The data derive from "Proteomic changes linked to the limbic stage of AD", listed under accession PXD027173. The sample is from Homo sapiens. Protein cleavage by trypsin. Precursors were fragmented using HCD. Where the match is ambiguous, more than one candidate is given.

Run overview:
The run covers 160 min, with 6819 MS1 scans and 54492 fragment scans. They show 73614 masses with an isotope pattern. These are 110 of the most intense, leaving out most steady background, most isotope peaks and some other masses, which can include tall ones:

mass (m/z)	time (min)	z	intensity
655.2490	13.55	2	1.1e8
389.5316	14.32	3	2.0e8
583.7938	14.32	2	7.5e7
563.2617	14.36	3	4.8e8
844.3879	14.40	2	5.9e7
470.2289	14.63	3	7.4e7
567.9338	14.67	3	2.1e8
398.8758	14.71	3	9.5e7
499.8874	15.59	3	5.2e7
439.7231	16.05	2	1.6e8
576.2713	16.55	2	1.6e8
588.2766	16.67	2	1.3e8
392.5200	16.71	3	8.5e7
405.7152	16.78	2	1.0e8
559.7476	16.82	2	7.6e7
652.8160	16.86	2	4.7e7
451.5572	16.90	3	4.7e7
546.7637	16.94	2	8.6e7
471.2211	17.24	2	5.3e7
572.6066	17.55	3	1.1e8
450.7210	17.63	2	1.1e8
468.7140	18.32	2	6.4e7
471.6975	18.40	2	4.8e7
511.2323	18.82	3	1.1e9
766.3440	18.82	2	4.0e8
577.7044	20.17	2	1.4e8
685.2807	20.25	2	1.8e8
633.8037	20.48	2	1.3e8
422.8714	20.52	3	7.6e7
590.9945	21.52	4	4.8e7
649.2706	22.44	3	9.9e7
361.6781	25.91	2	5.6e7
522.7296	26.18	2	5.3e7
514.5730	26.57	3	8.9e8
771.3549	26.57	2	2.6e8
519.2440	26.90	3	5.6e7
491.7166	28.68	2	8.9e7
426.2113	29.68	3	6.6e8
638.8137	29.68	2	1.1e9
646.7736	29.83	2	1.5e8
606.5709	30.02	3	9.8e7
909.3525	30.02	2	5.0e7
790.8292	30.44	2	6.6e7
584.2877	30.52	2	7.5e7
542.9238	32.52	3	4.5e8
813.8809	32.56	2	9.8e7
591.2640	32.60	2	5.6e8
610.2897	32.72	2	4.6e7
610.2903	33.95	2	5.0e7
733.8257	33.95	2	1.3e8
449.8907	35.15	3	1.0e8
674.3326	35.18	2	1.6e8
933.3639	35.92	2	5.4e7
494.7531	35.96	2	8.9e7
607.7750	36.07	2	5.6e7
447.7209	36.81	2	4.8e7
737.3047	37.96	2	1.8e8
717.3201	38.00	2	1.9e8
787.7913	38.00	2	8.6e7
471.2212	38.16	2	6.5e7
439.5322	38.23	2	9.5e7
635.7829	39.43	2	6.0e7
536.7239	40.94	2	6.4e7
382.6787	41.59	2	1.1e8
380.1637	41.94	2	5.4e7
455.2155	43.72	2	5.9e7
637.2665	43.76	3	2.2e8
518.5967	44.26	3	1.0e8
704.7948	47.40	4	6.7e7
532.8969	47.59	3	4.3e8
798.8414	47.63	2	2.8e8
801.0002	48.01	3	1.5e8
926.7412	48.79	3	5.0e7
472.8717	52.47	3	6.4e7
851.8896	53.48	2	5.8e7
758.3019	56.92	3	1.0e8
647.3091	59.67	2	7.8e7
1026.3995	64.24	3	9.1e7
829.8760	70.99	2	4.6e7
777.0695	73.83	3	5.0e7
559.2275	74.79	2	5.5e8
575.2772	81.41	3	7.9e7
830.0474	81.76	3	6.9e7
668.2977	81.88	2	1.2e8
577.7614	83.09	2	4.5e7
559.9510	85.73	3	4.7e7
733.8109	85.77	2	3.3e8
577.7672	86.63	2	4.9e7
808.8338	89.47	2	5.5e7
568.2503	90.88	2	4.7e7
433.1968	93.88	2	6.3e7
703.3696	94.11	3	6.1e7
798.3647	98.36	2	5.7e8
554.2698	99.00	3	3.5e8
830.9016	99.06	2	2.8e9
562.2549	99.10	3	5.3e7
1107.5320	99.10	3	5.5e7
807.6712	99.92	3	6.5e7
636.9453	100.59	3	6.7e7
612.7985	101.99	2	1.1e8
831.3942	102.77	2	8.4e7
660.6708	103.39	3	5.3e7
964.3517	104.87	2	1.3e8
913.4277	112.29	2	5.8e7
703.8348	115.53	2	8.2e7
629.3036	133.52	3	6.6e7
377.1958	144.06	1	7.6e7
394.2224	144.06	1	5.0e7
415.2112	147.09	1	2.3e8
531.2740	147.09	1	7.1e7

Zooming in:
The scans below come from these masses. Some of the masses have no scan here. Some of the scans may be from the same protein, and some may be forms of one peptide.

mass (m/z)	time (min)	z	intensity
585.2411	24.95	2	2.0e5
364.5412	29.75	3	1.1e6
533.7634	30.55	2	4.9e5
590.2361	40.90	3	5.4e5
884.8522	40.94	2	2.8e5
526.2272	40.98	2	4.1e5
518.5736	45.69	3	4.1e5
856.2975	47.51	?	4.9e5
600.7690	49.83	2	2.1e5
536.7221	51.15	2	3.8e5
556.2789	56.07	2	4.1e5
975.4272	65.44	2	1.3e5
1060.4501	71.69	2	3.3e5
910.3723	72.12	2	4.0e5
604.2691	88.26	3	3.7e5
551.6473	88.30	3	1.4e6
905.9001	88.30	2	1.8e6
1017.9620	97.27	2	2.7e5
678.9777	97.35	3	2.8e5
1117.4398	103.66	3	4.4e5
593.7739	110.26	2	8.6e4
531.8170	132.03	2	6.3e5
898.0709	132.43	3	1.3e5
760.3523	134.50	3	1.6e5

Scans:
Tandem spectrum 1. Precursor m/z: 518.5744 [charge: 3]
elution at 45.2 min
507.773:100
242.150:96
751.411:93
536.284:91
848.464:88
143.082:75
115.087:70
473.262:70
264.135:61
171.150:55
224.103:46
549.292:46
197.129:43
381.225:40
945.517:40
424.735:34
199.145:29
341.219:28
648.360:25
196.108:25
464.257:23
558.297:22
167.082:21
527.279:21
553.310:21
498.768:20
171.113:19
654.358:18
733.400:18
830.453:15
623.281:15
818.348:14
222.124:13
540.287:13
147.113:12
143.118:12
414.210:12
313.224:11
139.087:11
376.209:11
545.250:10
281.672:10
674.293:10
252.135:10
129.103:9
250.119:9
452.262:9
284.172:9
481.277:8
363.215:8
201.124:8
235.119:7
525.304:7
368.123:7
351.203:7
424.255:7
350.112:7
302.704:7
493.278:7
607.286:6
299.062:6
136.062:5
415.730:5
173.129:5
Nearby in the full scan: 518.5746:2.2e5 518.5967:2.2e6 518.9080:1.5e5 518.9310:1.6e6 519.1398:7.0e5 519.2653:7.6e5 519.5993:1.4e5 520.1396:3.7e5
Labelled peaks:
| m/z | ion |
|---|---|
| 341.219 | y3 |
| 171.113 | y3^2 |
| 623.281 | y5 |
| 818.348 | b7 |
| 147.113 | y1 |
| 414.210 | b3 |
| 545.250 | b4 |
| 674.293 | b5 |
| 129.103 | y1-H2O |
| 525.304 | y5-H3PO4 |
| 424.255 | y4-H3PO4 |
Rank 1: RQEMESGITT[Phospho]PPK 65% or RQEMESGIT[Phospho]TPPK 20%

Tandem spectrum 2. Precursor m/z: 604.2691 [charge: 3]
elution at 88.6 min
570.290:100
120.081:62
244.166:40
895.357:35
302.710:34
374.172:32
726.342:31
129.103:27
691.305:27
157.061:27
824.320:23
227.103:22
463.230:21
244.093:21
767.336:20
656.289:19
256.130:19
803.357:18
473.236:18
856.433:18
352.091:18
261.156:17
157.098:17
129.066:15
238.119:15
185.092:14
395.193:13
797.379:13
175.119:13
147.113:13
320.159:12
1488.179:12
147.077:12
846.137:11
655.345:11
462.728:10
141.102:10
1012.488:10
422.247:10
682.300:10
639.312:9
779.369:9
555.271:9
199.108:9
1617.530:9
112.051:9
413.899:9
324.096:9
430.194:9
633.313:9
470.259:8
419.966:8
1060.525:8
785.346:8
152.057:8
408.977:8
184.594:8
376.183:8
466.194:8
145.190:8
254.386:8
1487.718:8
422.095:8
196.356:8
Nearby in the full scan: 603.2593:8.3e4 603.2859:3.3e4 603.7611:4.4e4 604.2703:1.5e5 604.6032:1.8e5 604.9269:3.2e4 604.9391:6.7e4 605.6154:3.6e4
Labelled peaks:
| m/z | ion |
|---|---|
| 570.290 | y5 |
| 120.081 | F immonium |
| 895.357 | y8 |
| 374.172 | internal PEF |
| 726.342 | y7-H3PO4 |
| 129.103 | y1-H2O |
| 691.305 | y12^2 |
| 157.061 | b2-H2O |
| 824.320 | y7 |
| 227.103 | internal PE |
| 244.093 | b3-H2O |
| 656.289 | b7 |
| 256.130 | internal SPA |
| 803.357 | b8 |
| 473.236 | y4 |
| 352.091 | internal SS[Phospho]P |
| 261.156 | y2 |
| 157.098 | internal SP-CO |
| 238.119 | internal SPA-H2O |
| 185.092 | internal SP |
| 395.193 | internal PAPE |
| 797.379 | y8-H3PO4 |
| 147.113 | y1 |
| 320.159 | y6-H3PO4^2 |
| 147.077 | a2 |
| 655.345 | internal PAPEFL |
| 682.300 | y12-H2O^2 |
| 639.312 | y6-H3PO4 |
| 199.108 | internal PE-CO |
| 430.194 | b5 |
| 785.346 | b8-H2O |
| 376.183 | y3 |
Rank 1: SSSPAPEFLASS[Phospho]PPDNK 98%

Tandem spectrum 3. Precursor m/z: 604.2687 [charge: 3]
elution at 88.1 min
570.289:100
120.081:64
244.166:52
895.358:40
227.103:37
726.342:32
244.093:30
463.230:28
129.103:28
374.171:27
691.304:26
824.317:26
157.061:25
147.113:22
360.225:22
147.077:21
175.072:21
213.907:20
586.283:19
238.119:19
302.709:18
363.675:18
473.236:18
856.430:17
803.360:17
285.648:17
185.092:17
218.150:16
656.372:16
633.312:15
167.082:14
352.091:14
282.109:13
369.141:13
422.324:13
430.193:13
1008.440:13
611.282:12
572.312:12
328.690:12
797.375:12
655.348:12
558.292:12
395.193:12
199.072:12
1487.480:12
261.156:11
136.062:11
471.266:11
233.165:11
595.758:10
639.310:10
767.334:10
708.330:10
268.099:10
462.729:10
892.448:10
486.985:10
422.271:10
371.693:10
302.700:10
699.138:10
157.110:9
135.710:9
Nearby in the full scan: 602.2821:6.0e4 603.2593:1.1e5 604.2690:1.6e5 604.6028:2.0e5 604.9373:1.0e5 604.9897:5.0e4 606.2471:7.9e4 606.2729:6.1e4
The same precursor as scan 2. Recurring here: that scan's b8, y1, y2, y4, y5, y7, y8 and y12^2.
Labelled peaks:
| m/z | ion |
|---|---|
| 570.289 | y5 |
| 120.081 | F immonium |
| 895.358 | y8 |
| 227.103 | internal PE |
| 726.342 | y7-H3PO4 |
| 244.093 | b3-H2O |
| 129.103 | y1-H2O |
| 374.171 | internal PEF |
| 691.304 | y12^2 |
| 824.317 | y7 |
| 157.061 | b2-H2O |
| 147.113 | y1 |
| 147.077 | a2 |
| 175.072 | b2 |
| 363.675 | y7-H3PO4^2 |
| 473.236 | y4 |
| 803.360 | b8 |
| 285.648 | y5^2 |
| 185.092 | internal SP |
| 167.082 | internal SP-H2O |
| 352.091 | internal SS[Phospho]P |
| 430.193 | b5 |
| 1008.440 | y9 |
| 797.375 | y8-H3PO4 |
| 655.348 | internal PAPEFL |
| 558.292 | internal PEFLA |
| 395.193 | internal PAPE |
| 261.156 | y2 |
| 639.310 | y6-H3PO4 |
Rank 1: SSSPAPEFLASS[Phospho]PPDNK 90% or SSSPAPEFLAS[Phospho]SPPDNK 5%

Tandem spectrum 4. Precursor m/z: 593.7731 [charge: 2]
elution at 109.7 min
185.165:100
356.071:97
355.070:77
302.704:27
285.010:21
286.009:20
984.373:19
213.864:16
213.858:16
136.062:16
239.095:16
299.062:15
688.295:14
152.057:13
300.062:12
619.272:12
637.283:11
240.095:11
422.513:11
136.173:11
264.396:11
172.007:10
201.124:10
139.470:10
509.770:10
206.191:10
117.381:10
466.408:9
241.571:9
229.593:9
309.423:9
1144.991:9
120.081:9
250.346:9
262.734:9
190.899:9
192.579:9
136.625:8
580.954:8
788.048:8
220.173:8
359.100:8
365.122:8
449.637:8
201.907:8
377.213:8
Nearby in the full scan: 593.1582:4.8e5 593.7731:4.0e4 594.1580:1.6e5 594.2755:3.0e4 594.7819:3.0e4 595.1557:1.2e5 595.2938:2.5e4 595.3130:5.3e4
Labelled peaks: nothing assigned
Rank 1: not identified

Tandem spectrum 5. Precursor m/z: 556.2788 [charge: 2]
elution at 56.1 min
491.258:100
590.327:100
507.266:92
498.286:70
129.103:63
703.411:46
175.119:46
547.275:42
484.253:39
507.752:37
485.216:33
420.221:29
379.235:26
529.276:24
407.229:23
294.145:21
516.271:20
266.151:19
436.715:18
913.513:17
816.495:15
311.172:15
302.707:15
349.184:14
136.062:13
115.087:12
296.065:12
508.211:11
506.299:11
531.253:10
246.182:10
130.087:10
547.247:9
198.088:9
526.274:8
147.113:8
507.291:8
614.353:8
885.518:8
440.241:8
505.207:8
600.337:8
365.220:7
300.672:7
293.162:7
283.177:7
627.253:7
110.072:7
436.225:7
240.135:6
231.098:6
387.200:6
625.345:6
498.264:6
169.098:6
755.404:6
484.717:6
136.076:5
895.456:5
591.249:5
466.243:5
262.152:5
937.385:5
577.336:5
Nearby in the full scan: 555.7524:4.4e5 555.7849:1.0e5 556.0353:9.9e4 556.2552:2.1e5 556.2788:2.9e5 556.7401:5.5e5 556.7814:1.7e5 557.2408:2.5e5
Labelled peaks:
| m/z | ion |
|---|---|
| 491.258 | y5 |
| 590.327 | y6 |
| 703.411 | y7 |
| 175.119 | y1 |
| 547.275 | prec-H2O^2 |
| 420.221 | y4 |
| 816.495 | y8 |
| 311.172 | b3-H3PO4 |
| 349.184 | y3 |
| 296.065 | b2 |
| 198.088 | b2-H3PO4 |
| 507.291 | prec-H3PO4^2 |
| 885.518 | y9-H3PO4 |
| 505.207 | b4-NH3 |
| 262.152 | y2 |
Rank 1: QS[Phospho]IIVAASSR 99%

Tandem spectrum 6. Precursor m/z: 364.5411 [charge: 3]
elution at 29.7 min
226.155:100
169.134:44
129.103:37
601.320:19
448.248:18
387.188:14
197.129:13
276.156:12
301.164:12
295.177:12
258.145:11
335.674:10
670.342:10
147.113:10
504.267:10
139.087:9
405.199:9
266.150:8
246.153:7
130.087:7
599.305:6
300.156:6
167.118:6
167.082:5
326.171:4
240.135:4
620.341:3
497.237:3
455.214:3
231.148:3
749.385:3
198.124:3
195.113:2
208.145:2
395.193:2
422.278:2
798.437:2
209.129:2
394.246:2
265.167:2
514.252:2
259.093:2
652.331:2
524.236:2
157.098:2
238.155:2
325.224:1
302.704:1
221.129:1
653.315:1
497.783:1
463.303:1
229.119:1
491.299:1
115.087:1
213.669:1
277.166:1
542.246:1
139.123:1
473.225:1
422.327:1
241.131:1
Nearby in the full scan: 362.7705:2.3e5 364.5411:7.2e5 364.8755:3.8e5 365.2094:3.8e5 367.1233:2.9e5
Labelled peaks:
| m/z | ion |
|---|---|
| 129.103 | y1-H2O |
| 670.342 | b6 |
| 147.113 | y1 |
| 130.087 | y1-NH3 |
| 599.305 | b5 |
| 422.278 | y3 |
| 798.437 | b7 |
| 652.331 | b6-H2O |
| 653.315 | b6-NH3 |
| 229.119 | b2 |
Rank 1: LDQELAKFK 60%

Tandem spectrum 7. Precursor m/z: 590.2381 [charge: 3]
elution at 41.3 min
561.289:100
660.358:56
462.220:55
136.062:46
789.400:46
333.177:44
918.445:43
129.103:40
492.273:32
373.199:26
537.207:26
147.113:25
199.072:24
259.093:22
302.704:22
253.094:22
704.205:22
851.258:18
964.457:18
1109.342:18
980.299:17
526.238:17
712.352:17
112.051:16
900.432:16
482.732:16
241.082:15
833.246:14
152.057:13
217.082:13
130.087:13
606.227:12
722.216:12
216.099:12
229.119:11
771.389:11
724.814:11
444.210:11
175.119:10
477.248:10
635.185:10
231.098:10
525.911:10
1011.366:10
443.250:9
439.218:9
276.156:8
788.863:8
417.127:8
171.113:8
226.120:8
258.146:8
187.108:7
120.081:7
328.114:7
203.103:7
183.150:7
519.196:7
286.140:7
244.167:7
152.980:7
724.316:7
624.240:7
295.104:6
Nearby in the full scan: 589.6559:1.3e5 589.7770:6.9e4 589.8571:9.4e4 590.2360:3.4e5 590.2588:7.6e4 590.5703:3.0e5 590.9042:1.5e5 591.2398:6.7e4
Labelled peaks:
| m/z | ion |
|---|---|
| 561.289 | y5 |
| 660.358 | y6 |
| 462.220 | y4 |
| 789.400 | y7 |
| 333.177 | y3 |
| 918.445 | y8 |
| 129.103 | y1-H2O |
| 537.207 | b5-H3PO4 |
| 147.113 | y1 |
| 199.072 | internal SE-H2O |
| 259.093 | internal EE |
| 253.094 | b2 |
| 704.205 | b6-H2O |
| 851.258 | b7 |
| 1109.342 | b9 |
| 980.299 | b8 |
| 900.432 | y8-H2O |
| 241.082 | internal EE-H2O |
| 833.246 | b7-H2O |
| 217.082 | internal SE |
| 130.087 | y1-NH3 |
| 722.216 | b6 |
| 216.099 | internal SQ |
| 229.119 | internal EV |
| 771.389 | y7-H2O |
| 444.210 | y4-H2O |
| 635.185 | b5 |
| 231.098 | internal EE-CO |
| 1011.366 | b9-H3PO4 |
| 276.156 | y2 |
| 417.127 | b7-H2O^2 |
| 258.146 | y2-H2O |
| 286.140 | internal VEG |
| 624.240 | b6-H3PO4 |
Rank 1: DHS[Phospho]SQSEEEVVEGEK 65% or DHSS[Phospho]QSEEEVVEGEK 35%

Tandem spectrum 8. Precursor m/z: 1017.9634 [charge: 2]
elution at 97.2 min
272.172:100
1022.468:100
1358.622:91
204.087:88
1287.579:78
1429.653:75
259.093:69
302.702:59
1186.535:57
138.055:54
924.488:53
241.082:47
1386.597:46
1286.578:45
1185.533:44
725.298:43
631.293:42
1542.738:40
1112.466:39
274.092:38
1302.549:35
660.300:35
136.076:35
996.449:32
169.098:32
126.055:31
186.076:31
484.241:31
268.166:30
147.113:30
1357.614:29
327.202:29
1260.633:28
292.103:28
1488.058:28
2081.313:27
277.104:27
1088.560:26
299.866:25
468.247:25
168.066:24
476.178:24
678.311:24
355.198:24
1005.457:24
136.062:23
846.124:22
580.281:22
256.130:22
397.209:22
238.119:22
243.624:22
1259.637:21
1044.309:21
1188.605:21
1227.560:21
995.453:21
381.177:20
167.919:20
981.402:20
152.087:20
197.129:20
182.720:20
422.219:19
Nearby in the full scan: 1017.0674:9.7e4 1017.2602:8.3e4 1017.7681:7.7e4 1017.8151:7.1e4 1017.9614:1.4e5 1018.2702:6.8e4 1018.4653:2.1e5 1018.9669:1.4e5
Labelled peaks:
| m/z | ion |
|---|---|
| 272.172 | y2 |
| 1022.468 | y9 |
| 1186.535 | y10 iso1 |
| 924.488 | y9-H3PO4 |
| 1286.578 | y11 |
| 1185.533 | y10 |
| 725.298 | y6 |
| 660.300 | b7-H2O |
| 136.076 | Y immonium |
| 1357.614 | y12 |
| 1260.633 | y12-H3PO4 iso1 |
| 476.178 | b5-H2O |
| 678.311 | b7 |
| 355.198 | internal PTVG |
| 1259.637 | y12-H3PO4 |
| 1188.605 | y11-H3PO4 |
| 995.453 | b10-H2O |
Rank 1: GSEGYLAATYPTVGQTS[Phospho]PR 85%

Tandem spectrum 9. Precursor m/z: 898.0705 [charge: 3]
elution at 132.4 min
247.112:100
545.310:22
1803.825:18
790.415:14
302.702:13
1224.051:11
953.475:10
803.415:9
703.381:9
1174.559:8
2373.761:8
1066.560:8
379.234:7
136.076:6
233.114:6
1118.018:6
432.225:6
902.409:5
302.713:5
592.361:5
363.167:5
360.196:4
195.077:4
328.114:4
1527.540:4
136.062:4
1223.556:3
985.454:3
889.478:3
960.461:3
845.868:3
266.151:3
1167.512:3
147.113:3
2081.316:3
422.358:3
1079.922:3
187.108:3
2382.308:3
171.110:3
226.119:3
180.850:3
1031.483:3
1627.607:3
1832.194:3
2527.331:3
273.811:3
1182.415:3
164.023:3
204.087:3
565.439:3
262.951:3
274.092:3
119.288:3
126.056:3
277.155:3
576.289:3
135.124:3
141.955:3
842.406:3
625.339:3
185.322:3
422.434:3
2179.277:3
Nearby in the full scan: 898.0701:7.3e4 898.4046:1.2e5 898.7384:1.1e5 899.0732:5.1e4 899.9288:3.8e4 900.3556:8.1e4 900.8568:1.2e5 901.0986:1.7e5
Labelled peaks:
| m/z | ion |
|---|---|
| 247.112 | y2 |
| 1803.825 | b17 |
| 803.415 | b8 |
| 1174.559 | b23-H3PO4^2 |
| 379.234 | internal PPAL |
| 1118.018 | b22-H3PO4^2 |
| 902.409 | b17^2 |
| 360.196 | y3 |
| 1223.556 | b23^2 |
| 985.454 | b19-H3PO4^2 |
| 845.868 | b16^2 |
| 266.151 | internal PPA |
| 576.289 | b5 |
| 625.339 | y6 |
Rank 1: HSHTIGGLPESDDQSELPS[Phospho]PPALPM 90%

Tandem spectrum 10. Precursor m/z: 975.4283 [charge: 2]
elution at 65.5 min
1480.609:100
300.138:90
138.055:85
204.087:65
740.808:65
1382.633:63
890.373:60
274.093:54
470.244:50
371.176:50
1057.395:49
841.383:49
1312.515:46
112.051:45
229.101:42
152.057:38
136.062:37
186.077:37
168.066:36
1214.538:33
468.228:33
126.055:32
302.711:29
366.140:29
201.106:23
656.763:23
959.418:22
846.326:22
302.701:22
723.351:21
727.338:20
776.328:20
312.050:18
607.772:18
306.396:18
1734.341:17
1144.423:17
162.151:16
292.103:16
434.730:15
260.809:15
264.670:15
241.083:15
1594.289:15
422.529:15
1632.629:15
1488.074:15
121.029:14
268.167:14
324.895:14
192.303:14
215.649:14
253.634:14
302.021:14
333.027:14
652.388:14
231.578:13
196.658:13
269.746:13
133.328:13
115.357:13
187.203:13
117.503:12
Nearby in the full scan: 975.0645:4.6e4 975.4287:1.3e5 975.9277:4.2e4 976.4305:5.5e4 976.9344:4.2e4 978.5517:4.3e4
Labelled peaks:
| m/z | ion |
|---|---|
| 1480.609 | y15 |
| 300.138 | internal PMA |
| 740.808 | y15^2 |
| 1382.633 | y15-H3PO4 |
| 890.373 | y18^2 |
| 470.244 | b5 |
| 371.176 | internal MAPA |
| 1057.395 | y10 |
| 841.383 | y18-H3PO4^2 |
| 1312.515 | y13 |
| 1214.538 | y13-H3PO4 |
| 468.228 | internal PMAPA |
| 656.763 | y13^2 |
| 959.418 | y10-H3PO4 |
| 727.338 | y16-H3PO4^2 |
| 776.328 | y16^2 |
| 607.772 | y13-H3PO4^2 |
| 1144.423 | y11 |
| 268.167 | b3 |
Rank 1: AVPMAPAPASPGSSNDSS[Phospho]AR 40% or AVPMAPAPASPGSSNDS[Phospho]SAR 35% or AVPMAPAPASPGSS[Phospho]NDSSAR 15%

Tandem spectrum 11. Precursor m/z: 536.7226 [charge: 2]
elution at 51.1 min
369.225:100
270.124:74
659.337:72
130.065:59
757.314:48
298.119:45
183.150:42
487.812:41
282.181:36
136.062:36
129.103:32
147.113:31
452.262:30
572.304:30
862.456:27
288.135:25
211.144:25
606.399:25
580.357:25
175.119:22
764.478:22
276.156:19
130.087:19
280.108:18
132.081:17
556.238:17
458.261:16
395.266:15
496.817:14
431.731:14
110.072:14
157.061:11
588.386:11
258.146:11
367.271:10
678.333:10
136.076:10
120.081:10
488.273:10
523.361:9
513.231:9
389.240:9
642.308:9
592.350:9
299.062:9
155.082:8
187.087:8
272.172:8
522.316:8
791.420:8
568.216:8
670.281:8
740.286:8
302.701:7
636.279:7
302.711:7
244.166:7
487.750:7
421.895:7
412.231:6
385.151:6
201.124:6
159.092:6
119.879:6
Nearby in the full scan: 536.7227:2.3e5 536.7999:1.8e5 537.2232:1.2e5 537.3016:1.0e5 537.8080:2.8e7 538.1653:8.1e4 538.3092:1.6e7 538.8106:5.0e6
Labelled peaks:
| m/z | ion |
|---|---|
| 659.337 | y6-H3PO4 |
| 757.314 | y6 |
| 298.119 | b2-H2O |
| 129.103 | y1-H2O |
| 147.113 | y1 |
| 572.304 | y5-H3PO4 |
| 288.135 | a2 |
| 276.156 | y2 |
| 130.087 | y1-NH3 |
| 556.238 | y4 |
| 458.261 | y4-H3PO4 |
| 258.146 | y2-H2O |
| 389.240 | y3 |
| 670.281 | y5 |
| 740.286 | y6-NH3 |
| 385.151 | b3-H2O |
| 159.092 | W immonium |
Rank 1: EWSNS[Phospho]LEK 99%

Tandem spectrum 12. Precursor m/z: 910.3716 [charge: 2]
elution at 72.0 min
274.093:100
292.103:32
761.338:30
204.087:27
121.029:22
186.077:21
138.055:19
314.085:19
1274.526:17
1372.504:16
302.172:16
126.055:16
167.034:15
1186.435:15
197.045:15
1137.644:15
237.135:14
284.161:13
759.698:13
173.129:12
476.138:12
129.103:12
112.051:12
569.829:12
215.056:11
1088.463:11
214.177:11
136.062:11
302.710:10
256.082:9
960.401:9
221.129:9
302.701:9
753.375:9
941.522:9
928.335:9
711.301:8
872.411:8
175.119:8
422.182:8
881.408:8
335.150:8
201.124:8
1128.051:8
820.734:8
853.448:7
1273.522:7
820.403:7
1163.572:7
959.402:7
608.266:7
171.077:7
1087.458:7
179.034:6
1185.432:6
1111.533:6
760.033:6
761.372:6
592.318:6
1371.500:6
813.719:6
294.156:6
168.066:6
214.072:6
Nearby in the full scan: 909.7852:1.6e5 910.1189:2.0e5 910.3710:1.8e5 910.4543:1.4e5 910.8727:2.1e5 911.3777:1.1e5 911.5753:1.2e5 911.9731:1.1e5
Labelled peaks:
| m/z | ion |
|---|---|
| 761.338 | y7 |
| 302.172 | b3 |
| 284.161 | b3-H2O |
| 173.129 | a2 |
| 928.335 | y8 |
| 175.119 | y1 |
| 422.182 | y3 |
| 335.150 | y2 |
| 201.124 | b2 |
| 1273.522 | y13-H3PO4 |
| 959.402 | y9-H3PO4 |
| 1087.458 | y11-H3PO4 |
| 1185.432 | y11 |
| 1371.500 | y13 |
Rank 1: SLTFGEGAES[Phospho]PGGQSC[Carbamidomethyl]R 99%

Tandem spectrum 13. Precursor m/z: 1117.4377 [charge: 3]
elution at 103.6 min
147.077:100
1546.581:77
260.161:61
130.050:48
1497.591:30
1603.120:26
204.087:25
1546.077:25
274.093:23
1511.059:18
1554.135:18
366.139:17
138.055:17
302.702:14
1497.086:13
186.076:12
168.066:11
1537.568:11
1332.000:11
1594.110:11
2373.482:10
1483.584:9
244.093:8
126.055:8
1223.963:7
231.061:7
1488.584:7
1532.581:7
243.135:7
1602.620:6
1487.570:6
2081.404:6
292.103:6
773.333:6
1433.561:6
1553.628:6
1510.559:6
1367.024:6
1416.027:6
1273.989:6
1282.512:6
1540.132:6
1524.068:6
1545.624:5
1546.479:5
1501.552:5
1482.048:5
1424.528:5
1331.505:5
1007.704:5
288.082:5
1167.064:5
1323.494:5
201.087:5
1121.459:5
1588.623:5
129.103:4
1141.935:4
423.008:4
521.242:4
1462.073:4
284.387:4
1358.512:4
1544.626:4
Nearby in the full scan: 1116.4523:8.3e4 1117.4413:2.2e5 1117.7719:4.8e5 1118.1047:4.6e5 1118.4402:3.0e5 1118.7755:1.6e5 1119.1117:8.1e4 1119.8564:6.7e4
Labelled peaks:
| m/z | ion |
|---|---|
| 147.077 | y1 |
| 1546.581 | b28^2 iso1 |
| 260.161 | y2 |
| 130.050 | y1-NH3 |
| 1497.591 | b28-H3PO4^2 iso1 |
| 1546.077 | b28^2 |
| 1511.059 | b27^2 iso1 |
| 1554.135 | b29-H3PO4^2 iso1 |
| 1497.086 | b28-H3PO4^2 |
| 1537.568 | b28-NH3^2 |
| 1332.000 | b23^2 iso1 |
| 1594.110 | b29-NH3^2 |
| 1483.584 | y14-H3PO4 |
| 244.093 | internal QD |
| 231.061 | b2 |
| 243.135 | y2-NH3 |
| 1602.620 | b29^2 |
| 1553.628 | b29-H3PO4^2 |
| 1510.559 | b27^2 |
| 1367.024 | b24^2 |
| 1416.027 | b25-NH3^2 |
| 1273.989 | b22^2 |
| 1282.512 | b23-H3PO4^2 |
| 1501.552 | b27-H2O^2 |
| 1482.048 | b26^2 |
| 1424.528 | b25^2 |
| 1331.505 | b23^2 |
| 288.082 | b3 |
| 1358.512 | b24-NH3^2 |
Rank 1: DDGDEEGLLTHSEEELEHS[Phospho]QDTDADDGALQ 35% or DDGDEEGLLTHS[Phospho]EEELEHSQDTDADDGALQ 30% or DDGDEEGLLT[Phospho]HSEEELEHSQDTDADDGALQ 15% or DDGDEEGLLTHSEEELEHSQDT[Phospho]DADDGALQ 5%

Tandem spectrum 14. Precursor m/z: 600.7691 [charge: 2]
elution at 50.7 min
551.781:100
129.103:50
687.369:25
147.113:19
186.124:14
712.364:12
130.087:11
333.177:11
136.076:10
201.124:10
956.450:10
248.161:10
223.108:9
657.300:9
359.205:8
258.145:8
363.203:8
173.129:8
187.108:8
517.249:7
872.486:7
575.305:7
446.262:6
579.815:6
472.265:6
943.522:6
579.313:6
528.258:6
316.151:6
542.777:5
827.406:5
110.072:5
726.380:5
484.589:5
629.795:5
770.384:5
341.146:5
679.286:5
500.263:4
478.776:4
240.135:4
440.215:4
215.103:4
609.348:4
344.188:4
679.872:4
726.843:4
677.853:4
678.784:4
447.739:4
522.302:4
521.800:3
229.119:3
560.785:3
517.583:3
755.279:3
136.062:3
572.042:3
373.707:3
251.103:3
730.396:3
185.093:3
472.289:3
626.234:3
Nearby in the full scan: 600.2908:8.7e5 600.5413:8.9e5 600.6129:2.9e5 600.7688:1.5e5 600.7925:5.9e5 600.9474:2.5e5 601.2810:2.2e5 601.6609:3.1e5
Labelled peaks:
| m/z | ion |
|---|---|
| 551.781 | prec-H3PO4^2 |
| 129.103 | y1-H2O |
| 147.113 | y1 |
| 130.087 | y1-NH3 |
| 956.450 | b8-H3PO4 |
| 258.145 | b2 |
| 827.406 | b7-H3PO4 |
| 240.135 | b2-H2O |
Rank 1: KEWSNS[Phospho]LEK 30% or KEWS[Phospho]NSLEK 25%

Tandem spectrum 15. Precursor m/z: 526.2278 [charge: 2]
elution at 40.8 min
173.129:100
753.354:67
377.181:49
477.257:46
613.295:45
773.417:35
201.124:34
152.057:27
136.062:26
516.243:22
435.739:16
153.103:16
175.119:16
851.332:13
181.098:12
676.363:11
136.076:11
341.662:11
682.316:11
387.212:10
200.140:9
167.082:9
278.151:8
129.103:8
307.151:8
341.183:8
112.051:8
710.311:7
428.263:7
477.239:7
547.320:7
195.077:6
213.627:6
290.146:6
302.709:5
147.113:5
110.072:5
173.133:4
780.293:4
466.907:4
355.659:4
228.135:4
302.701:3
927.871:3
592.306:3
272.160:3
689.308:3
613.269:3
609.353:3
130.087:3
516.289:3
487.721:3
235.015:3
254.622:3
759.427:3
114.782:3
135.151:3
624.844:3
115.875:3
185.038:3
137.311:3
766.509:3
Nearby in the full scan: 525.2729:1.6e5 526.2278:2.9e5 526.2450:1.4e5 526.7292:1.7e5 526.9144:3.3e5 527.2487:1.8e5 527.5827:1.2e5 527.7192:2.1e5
Labelled peaks:
| m/z | ion |
|---|---|
| 173.129 | a2 |
| 753.354 | y7-H3PO4 |
| 377.181 | y7-H3PO4^2 |
| 613.295 | y5 |
| 201.124 | b2 |
| 516.243 | y4 |
| 175.119 | y1 |
| 851.332 | y7 |
| 341.662 | y6-H3PO4^2 |
| 682.316 | y6-H3PO4 |
| 307.151 | y5^2 |
| 341.183 | b4-H3PO4 |
| 477.239 | prec-H3PO4^2 |
| 290.146 | y2 |
| 780.293 | y6 |
| 272.160 | b3 |
Rank 1: SIAS[Phospho]PPEDR 99%

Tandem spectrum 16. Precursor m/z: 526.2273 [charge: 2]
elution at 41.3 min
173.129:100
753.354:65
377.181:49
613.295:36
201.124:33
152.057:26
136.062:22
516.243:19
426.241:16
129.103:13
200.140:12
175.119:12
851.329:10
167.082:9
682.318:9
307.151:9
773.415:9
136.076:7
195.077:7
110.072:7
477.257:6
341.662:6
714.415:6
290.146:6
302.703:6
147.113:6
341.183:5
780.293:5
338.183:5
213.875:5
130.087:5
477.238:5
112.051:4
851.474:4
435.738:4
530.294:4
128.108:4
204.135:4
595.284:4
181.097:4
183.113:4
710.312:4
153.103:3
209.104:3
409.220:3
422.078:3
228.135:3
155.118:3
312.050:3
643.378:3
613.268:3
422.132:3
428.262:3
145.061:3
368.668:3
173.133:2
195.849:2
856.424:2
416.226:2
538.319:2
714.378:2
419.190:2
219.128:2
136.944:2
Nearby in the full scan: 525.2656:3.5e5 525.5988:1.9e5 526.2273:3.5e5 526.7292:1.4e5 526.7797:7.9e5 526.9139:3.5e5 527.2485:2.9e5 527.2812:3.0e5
Same precursor as scan 15. Recurring here: that scan's b2, y1, y2, y4, y5, y5^2, y6 and y7.
Labelled peaks:
| m/z | ion |
|---|---|
| 173.129 | a2 |
| 753.354 | y7-H3PO4 |
| 377.181 | y7-H3PO4^2 |
| 613.295 | y5 |
| 201.124 | b2 |
| 516.243 | y4 |
| 175.119 | y1 |
| 851.329 | y7 |
| 682.318 | y6-H3PO4 |
| 307.151 | y5^2 |
| 341.662 | y6-H3PO4^2 |
| 290.146 | y2 |
| 341.183 | b4-H3PO4 |
| 780.293 | y6 |
| 477.238 | prec-H3PO4^2 |
| 595.284 | y5-H2O |
| 183.113 | b2-H2O |
| 419.190 | y3 |
Rank 1: SIAS[Phospho]PPEDR 99%

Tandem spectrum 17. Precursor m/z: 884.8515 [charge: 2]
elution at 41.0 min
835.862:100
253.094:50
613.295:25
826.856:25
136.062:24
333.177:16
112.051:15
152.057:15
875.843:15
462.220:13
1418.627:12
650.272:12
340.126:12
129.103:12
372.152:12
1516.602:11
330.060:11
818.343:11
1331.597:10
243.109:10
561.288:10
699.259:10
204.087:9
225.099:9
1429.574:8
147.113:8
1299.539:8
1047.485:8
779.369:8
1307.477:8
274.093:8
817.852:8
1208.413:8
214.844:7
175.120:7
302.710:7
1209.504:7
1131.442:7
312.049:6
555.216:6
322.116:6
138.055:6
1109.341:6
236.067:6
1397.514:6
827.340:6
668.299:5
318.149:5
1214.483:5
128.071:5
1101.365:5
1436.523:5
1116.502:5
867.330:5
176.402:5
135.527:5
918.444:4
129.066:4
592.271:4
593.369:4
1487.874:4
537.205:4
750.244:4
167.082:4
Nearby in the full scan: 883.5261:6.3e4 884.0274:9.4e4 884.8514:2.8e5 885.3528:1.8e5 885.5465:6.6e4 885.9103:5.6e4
Labelled peaks:
| m/z | ion |
|---|---|
| 835.862 | prec-H3PO4^2 |
| 253.094 | b2 |
| 333.177 | y3 |
| 875.843 | prec-H2O^2 |
| 462.220 | y4 |
| 1418.627 | y13-H3PO4 |
| 340.126 | b3 |
| 129.103 | y1-H2O |
| 1516.602 | y13 |
| 1331.597 | y12-H3PO4 |
| 561.288 | y5 |
| 225.099 | a2 |
| 1429.574 | y12 |
| 147.113 | y1 |
| 1047.485 | y9 |
| 1307.477 | b11 |
| 1208.413 | b10 |
| 1209.504 | b11-H3PO4 |
| 555.216 | b5 |
| 322.116 | b3-H2O |
| 1109.341 | b9 |
| 827.340 | y14^2 |
| 1214.483 | y10 |
| 1436.523 | b12 |
| 1116.502 | y10-H3PO4 |
| 918.444 | y8 |
| 537.205 | b5-H2O |
Rank 1: DHSSQS[Phospho]EEEVVEGEK 99%

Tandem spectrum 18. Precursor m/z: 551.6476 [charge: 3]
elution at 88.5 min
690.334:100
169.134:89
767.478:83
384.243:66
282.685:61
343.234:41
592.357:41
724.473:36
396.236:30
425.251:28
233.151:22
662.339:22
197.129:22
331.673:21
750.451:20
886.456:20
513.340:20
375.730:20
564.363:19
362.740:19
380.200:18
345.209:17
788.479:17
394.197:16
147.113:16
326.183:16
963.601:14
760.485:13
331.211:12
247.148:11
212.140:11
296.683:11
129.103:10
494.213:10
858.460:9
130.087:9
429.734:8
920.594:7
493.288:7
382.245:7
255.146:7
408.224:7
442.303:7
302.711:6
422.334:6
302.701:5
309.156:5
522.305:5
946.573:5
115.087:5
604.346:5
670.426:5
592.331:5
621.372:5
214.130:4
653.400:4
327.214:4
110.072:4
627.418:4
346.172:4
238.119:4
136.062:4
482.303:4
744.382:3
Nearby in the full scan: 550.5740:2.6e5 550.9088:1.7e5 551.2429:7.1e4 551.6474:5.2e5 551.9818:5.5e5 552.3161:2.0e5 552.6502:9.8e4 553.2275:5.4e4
Labelled peaks:
| m/z | ion |
|---|---|
| 690.334 | b6 |
| 343.234 | y3 |
| 592.357 | b6-H3PO4 |
| 396.236 | b4-H3PO4 |
| 662.339 | a6 |
| 886.456 | b8 |
| 513.340 | y5 |
| 345.209 | b7-H3PO4^2 |
| 788.479 | b8-H3PO4 |
| 394.197 | b7^2 |
| 147.113 | y1 |
| 247.148 | b5-H3PO4^2 |
| 296.683 | b6-H3PO4^2 |
| 129.103 | y1-H2O |
| 494.213 | b4 |
| 858.460 | a8 |
| 130.087 | y1-NH3 |
| 493.288 | b5-H3PO4 |
| 442.303 | y4 |
| 214.130 | b2 |
| 327.214 | b3 |
Rank 1: GRLS[Phospho]PVPVPRAVPVK picked at isotope +1 90%

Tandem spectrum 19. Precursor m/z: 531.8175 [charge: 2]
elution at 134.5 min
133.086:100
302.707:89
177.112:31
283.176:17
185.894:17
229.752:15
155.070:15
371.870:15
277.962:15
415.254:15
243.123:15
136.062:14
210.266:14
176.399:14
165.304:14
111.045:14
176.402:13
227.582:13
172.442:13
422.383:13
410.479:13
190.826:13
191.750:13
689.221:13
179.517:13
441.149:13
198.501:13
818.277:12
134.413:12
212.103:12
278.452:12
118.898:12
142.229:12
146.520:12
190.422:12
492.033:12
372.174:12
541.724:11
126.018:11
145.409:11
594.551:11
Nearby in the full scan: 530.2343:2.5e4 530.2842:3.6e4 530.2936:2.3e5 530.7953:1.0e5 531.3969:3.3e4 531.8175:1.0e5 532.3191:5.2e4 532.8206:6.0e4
Labelled peaks: nothing assigned
Rank 1: no reliable match

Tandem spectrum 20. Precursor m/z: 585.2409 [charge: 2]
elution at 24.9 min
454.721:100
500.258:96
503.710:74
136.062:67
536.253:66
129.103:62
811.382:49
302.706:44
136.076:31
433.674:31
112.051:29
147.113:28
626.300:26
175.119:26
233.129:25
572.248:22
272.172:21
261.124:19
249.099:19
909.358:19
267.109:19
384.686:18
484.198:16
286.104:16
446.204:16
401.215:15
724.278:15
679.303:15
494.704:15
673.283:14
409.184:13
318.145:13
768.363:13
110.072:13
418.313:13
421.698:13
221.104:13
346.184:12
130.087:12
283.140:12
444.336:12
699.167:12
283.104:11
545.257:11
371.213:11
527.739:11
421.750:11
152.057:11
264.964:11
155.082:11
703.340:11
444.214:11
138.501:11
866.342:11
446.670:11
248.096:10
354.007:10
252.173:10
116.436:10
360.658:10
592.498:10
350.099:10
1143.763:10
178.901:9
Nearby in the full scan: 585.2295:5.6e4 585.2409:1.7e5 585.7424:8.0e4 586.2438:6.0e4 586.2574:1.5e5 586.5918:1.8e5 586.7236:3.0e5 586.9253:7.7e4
Labelled peaks:
| m/z | ion |
|---|---|
| 454.721 | y10-H3PO4^2 |
| 500.258 | y5 |
| 503.710 | y10^2 |
| 536.253 | prec-H3PO4^2 |
| 811.382 | y9-H3PO4 |
| 136.076 | Y immonium |
| 626.300 | y7-H3PO4 |
| 175.119 | y1 |
| 233.129 | a2 |
| 572.248 | b6-H3PO4 |
| 261.124 | b2 |
| 909.358 | y9 |
| 446.204 | b4 |
| 724.278 | y7 |
| 494.704 | y10-H2O^2 |
| 318.145 | b3 |
| 346.184 | y3 |
| 283.140 | internal PGQ |
| 155.082 | internal PG |
| 446.670 | y9-NH3^2 |
Rank 1: YPGQGS[Phospho]PGGNR 99%

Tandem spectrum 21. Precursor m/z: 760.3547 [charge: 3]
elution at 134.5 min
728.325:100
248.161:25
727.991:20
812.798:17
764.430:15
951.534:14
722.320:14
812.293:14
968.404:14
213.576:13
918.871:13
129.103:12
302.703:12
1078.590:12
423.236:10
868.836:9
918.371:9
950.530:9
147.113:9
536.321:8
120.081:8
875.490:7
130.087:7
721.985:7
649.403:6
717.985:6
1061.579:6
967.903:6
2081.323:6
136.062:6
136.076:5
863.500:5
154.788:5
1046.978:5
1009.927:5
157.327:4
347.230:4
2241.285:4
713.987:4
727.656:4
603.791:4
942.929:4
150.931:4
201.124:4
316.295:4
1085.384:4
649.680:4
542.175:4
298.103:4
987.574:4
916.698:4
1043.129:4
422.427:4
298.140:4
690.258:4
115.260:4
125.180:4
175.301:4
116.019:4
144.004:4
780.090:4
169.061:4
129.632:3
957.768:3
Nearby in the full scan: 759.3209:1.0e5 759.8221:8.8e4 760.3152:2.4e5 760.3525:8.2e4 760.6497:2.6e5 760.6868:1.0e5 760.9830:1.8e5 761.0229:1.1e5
Labelled peaks:
| m/z | ion |
|---|---|
| 764.430 | y6 |
| 1078.590 | y9 |
| 423.236 | y3 |
| 950.530 | y8 |
| 536.321 | y4 |
| 120.081 | F immonium |
| 649.403 | y5 |
| 863.500 | y7 |
Rank 1: DTSSS[Phospho]PTTGSTVQSVDLIFTR 45% or DTSS[Phospho]SPTTGSTVQSVDLIFTR 10% or DTSSSPTTGS[Phospho]TVQSVDLIFTR 10% or DTS[Phospho]SSPTTGSTVQSVDLIFTR 5%

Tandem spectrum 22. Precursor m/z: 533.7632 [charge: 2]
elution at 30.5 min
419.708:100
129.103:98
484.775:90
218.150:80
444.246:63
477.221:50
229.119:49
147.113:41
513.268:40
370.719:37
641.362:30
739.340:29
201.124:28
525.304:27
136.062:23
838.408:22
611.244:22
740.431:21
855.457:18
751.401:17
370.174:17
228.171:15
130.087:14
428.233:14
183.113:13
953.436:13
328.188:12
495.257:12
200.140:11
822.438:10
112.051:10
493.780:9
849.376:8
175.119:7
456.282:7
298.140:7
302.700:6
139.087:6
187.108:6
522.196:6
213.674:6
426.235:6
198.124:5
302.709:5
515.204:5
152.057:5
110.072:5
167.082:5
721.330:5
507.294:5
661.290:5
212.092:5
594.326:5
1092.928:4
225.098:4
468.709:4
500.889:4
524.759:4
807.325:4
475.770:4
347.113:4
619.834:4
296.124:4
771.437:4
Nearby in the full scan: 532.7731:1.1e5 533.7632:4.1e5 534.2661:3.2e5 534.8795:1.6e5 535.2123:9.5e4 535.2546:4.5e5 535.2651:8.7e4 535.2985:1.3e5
Labelled peaks:
| m/z | ion |
|---|---|
| 419.708 | y7^2 |
| 129.103 | y1-H2O |
| 484.775 | prec-H3PO4^2 |
| 218.150 | y2 |
| 229.119 | b2 |
| 147.113 | y1 |
| 513.268 | y5-H3PO4 |
| 370.719 | y7-H3PO4^2 |
| 641.362 | y6-H3PO4 |
| 739.340 | y6 |
| 201.124 | a2 |
| 838.408 | y7 |
| 611.244 | y5 |
| 740.431 | y7-H3PO4 |
| 751.401 | b7-H3PO4 |
| 370.174 | y6^2 |
| 228.171 | internal VK |
| 130.087 | y1-NH3 |
| 328.188 | b3 |
| 200.140 | y2-H2O |
| 822.438 | b8-H3PO4 |
| 849.376 | b7 |
| 456.282 | b4 |
| 522.196 | internal KES[Phospho]P |
| 721.330 | y6-H2O |
| 524.759 | prec-H2O^2 |
Rank 1: VEVKES[Phospho]PAK 75%

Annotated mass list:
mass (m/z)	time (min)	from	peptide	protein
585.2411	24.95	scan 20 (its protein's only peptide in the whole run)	YPGQGS[Phospho]PGGNR	PRNP (rests on one peptide)
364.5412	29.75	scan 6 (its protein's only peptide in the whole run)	LDQELAKFK (uncertain)	ING3, if the peptide is right (rests on one peptide)
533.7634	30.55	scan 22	VEVKES[Phospho]PAK (uncertain)	-
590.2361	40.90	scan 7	DHS[Phospho]SQSEEEVVEGEK (site uncertain)	BNIP3L
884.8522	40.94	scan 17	DHSSQS[Phospho]EEEVVEGEK	BNIP3L
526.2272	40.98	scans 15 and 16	SIAS[Phospho]PPEDR	NAV1
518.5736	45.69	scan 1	RQEMESGITT[Phospho]PPK (site uncertain)	NF1
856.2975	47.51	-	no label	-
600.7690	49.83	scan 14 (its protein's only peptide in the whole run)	KEWSNS[Phospho]LEK (only a guess)	TRAF3, if the peptide is right (rests on one peptide)
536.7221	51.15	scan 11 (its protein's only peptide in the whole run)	EWSNS[Phospho]LEK	TRAF3 (rests on one peptide)
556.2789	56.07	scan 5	QS[Phospho]IIVAASSR	FARP1
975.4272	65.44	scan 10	AVPMAPAPASPGSSNDSS[Phospho]AR (site uncertain)	MAP1S
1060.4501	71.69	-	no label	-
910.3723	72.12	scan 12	SLTFGEGAES[Phospho]PGGQSC[Carbamidomethyl]R	FARP1
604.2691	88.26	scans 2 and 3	SSSPAPEFLASS[Phospho]PPDNK	FARP1
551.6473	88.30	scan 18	GRLS[Phospho]PVPVPRAVPVK picked at isotope +1	RALY
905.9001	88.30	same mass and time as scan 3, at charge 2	SSSPAPEFLASS[Phospho]PPDNK (site uncertain)	FARP1
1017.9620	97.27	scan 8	GSEGYLAATYPTVGQTS[Phospho]PR	NF1
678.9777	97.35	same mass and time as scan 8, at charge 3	GSEGYLAATYPTVGQTS[Phospho]PR	NF1
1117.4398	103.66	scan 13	DDGDEEGLLTHSEEELEHS[Phospho]QDTDADDGALQ (site uncertain)	RALY
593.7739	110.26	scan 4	no label	-
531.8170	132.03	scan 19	no label	-
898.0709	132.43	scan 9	HSHTIGGLPESDDQSELPS[Phospho]PPALPM	NAV1
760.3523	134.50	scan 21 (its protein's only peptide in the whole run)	DTSSS[Phospho]PTTGSTVQSVDLIFTR (only a guess)	RWDD2B, if the peptide is right (rests on one peptide)

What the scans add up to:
- Scans 1 and 8: 2 peptides of Neurofibromin (NF1, P21359). These scans cover residues 2499-2517 and 2556-2568 of its 2839 residues.
- Scans 2, 3, 5 and 12: 3 peptides of FERM, ARHGEF and pleckstrin domain-containing protein 1 (FARP1, Q9Y4F1). These scans cover residues 394-410, 832-841 and 861-877 of its 1045 residues.
- Scans 9, 15 and 16: 2 peptides of Neuron navigator 1 (NAV1, Q8NEY1). These scans cover residues 963-987 and 1823-1831 of its 1877 residues.
- Scans 13 and 18: 2 peptides of RNA-binding protein Raly (RALY, Q9UKM9). These scans cover residues 132-146 and 277-306 of its 306 residues.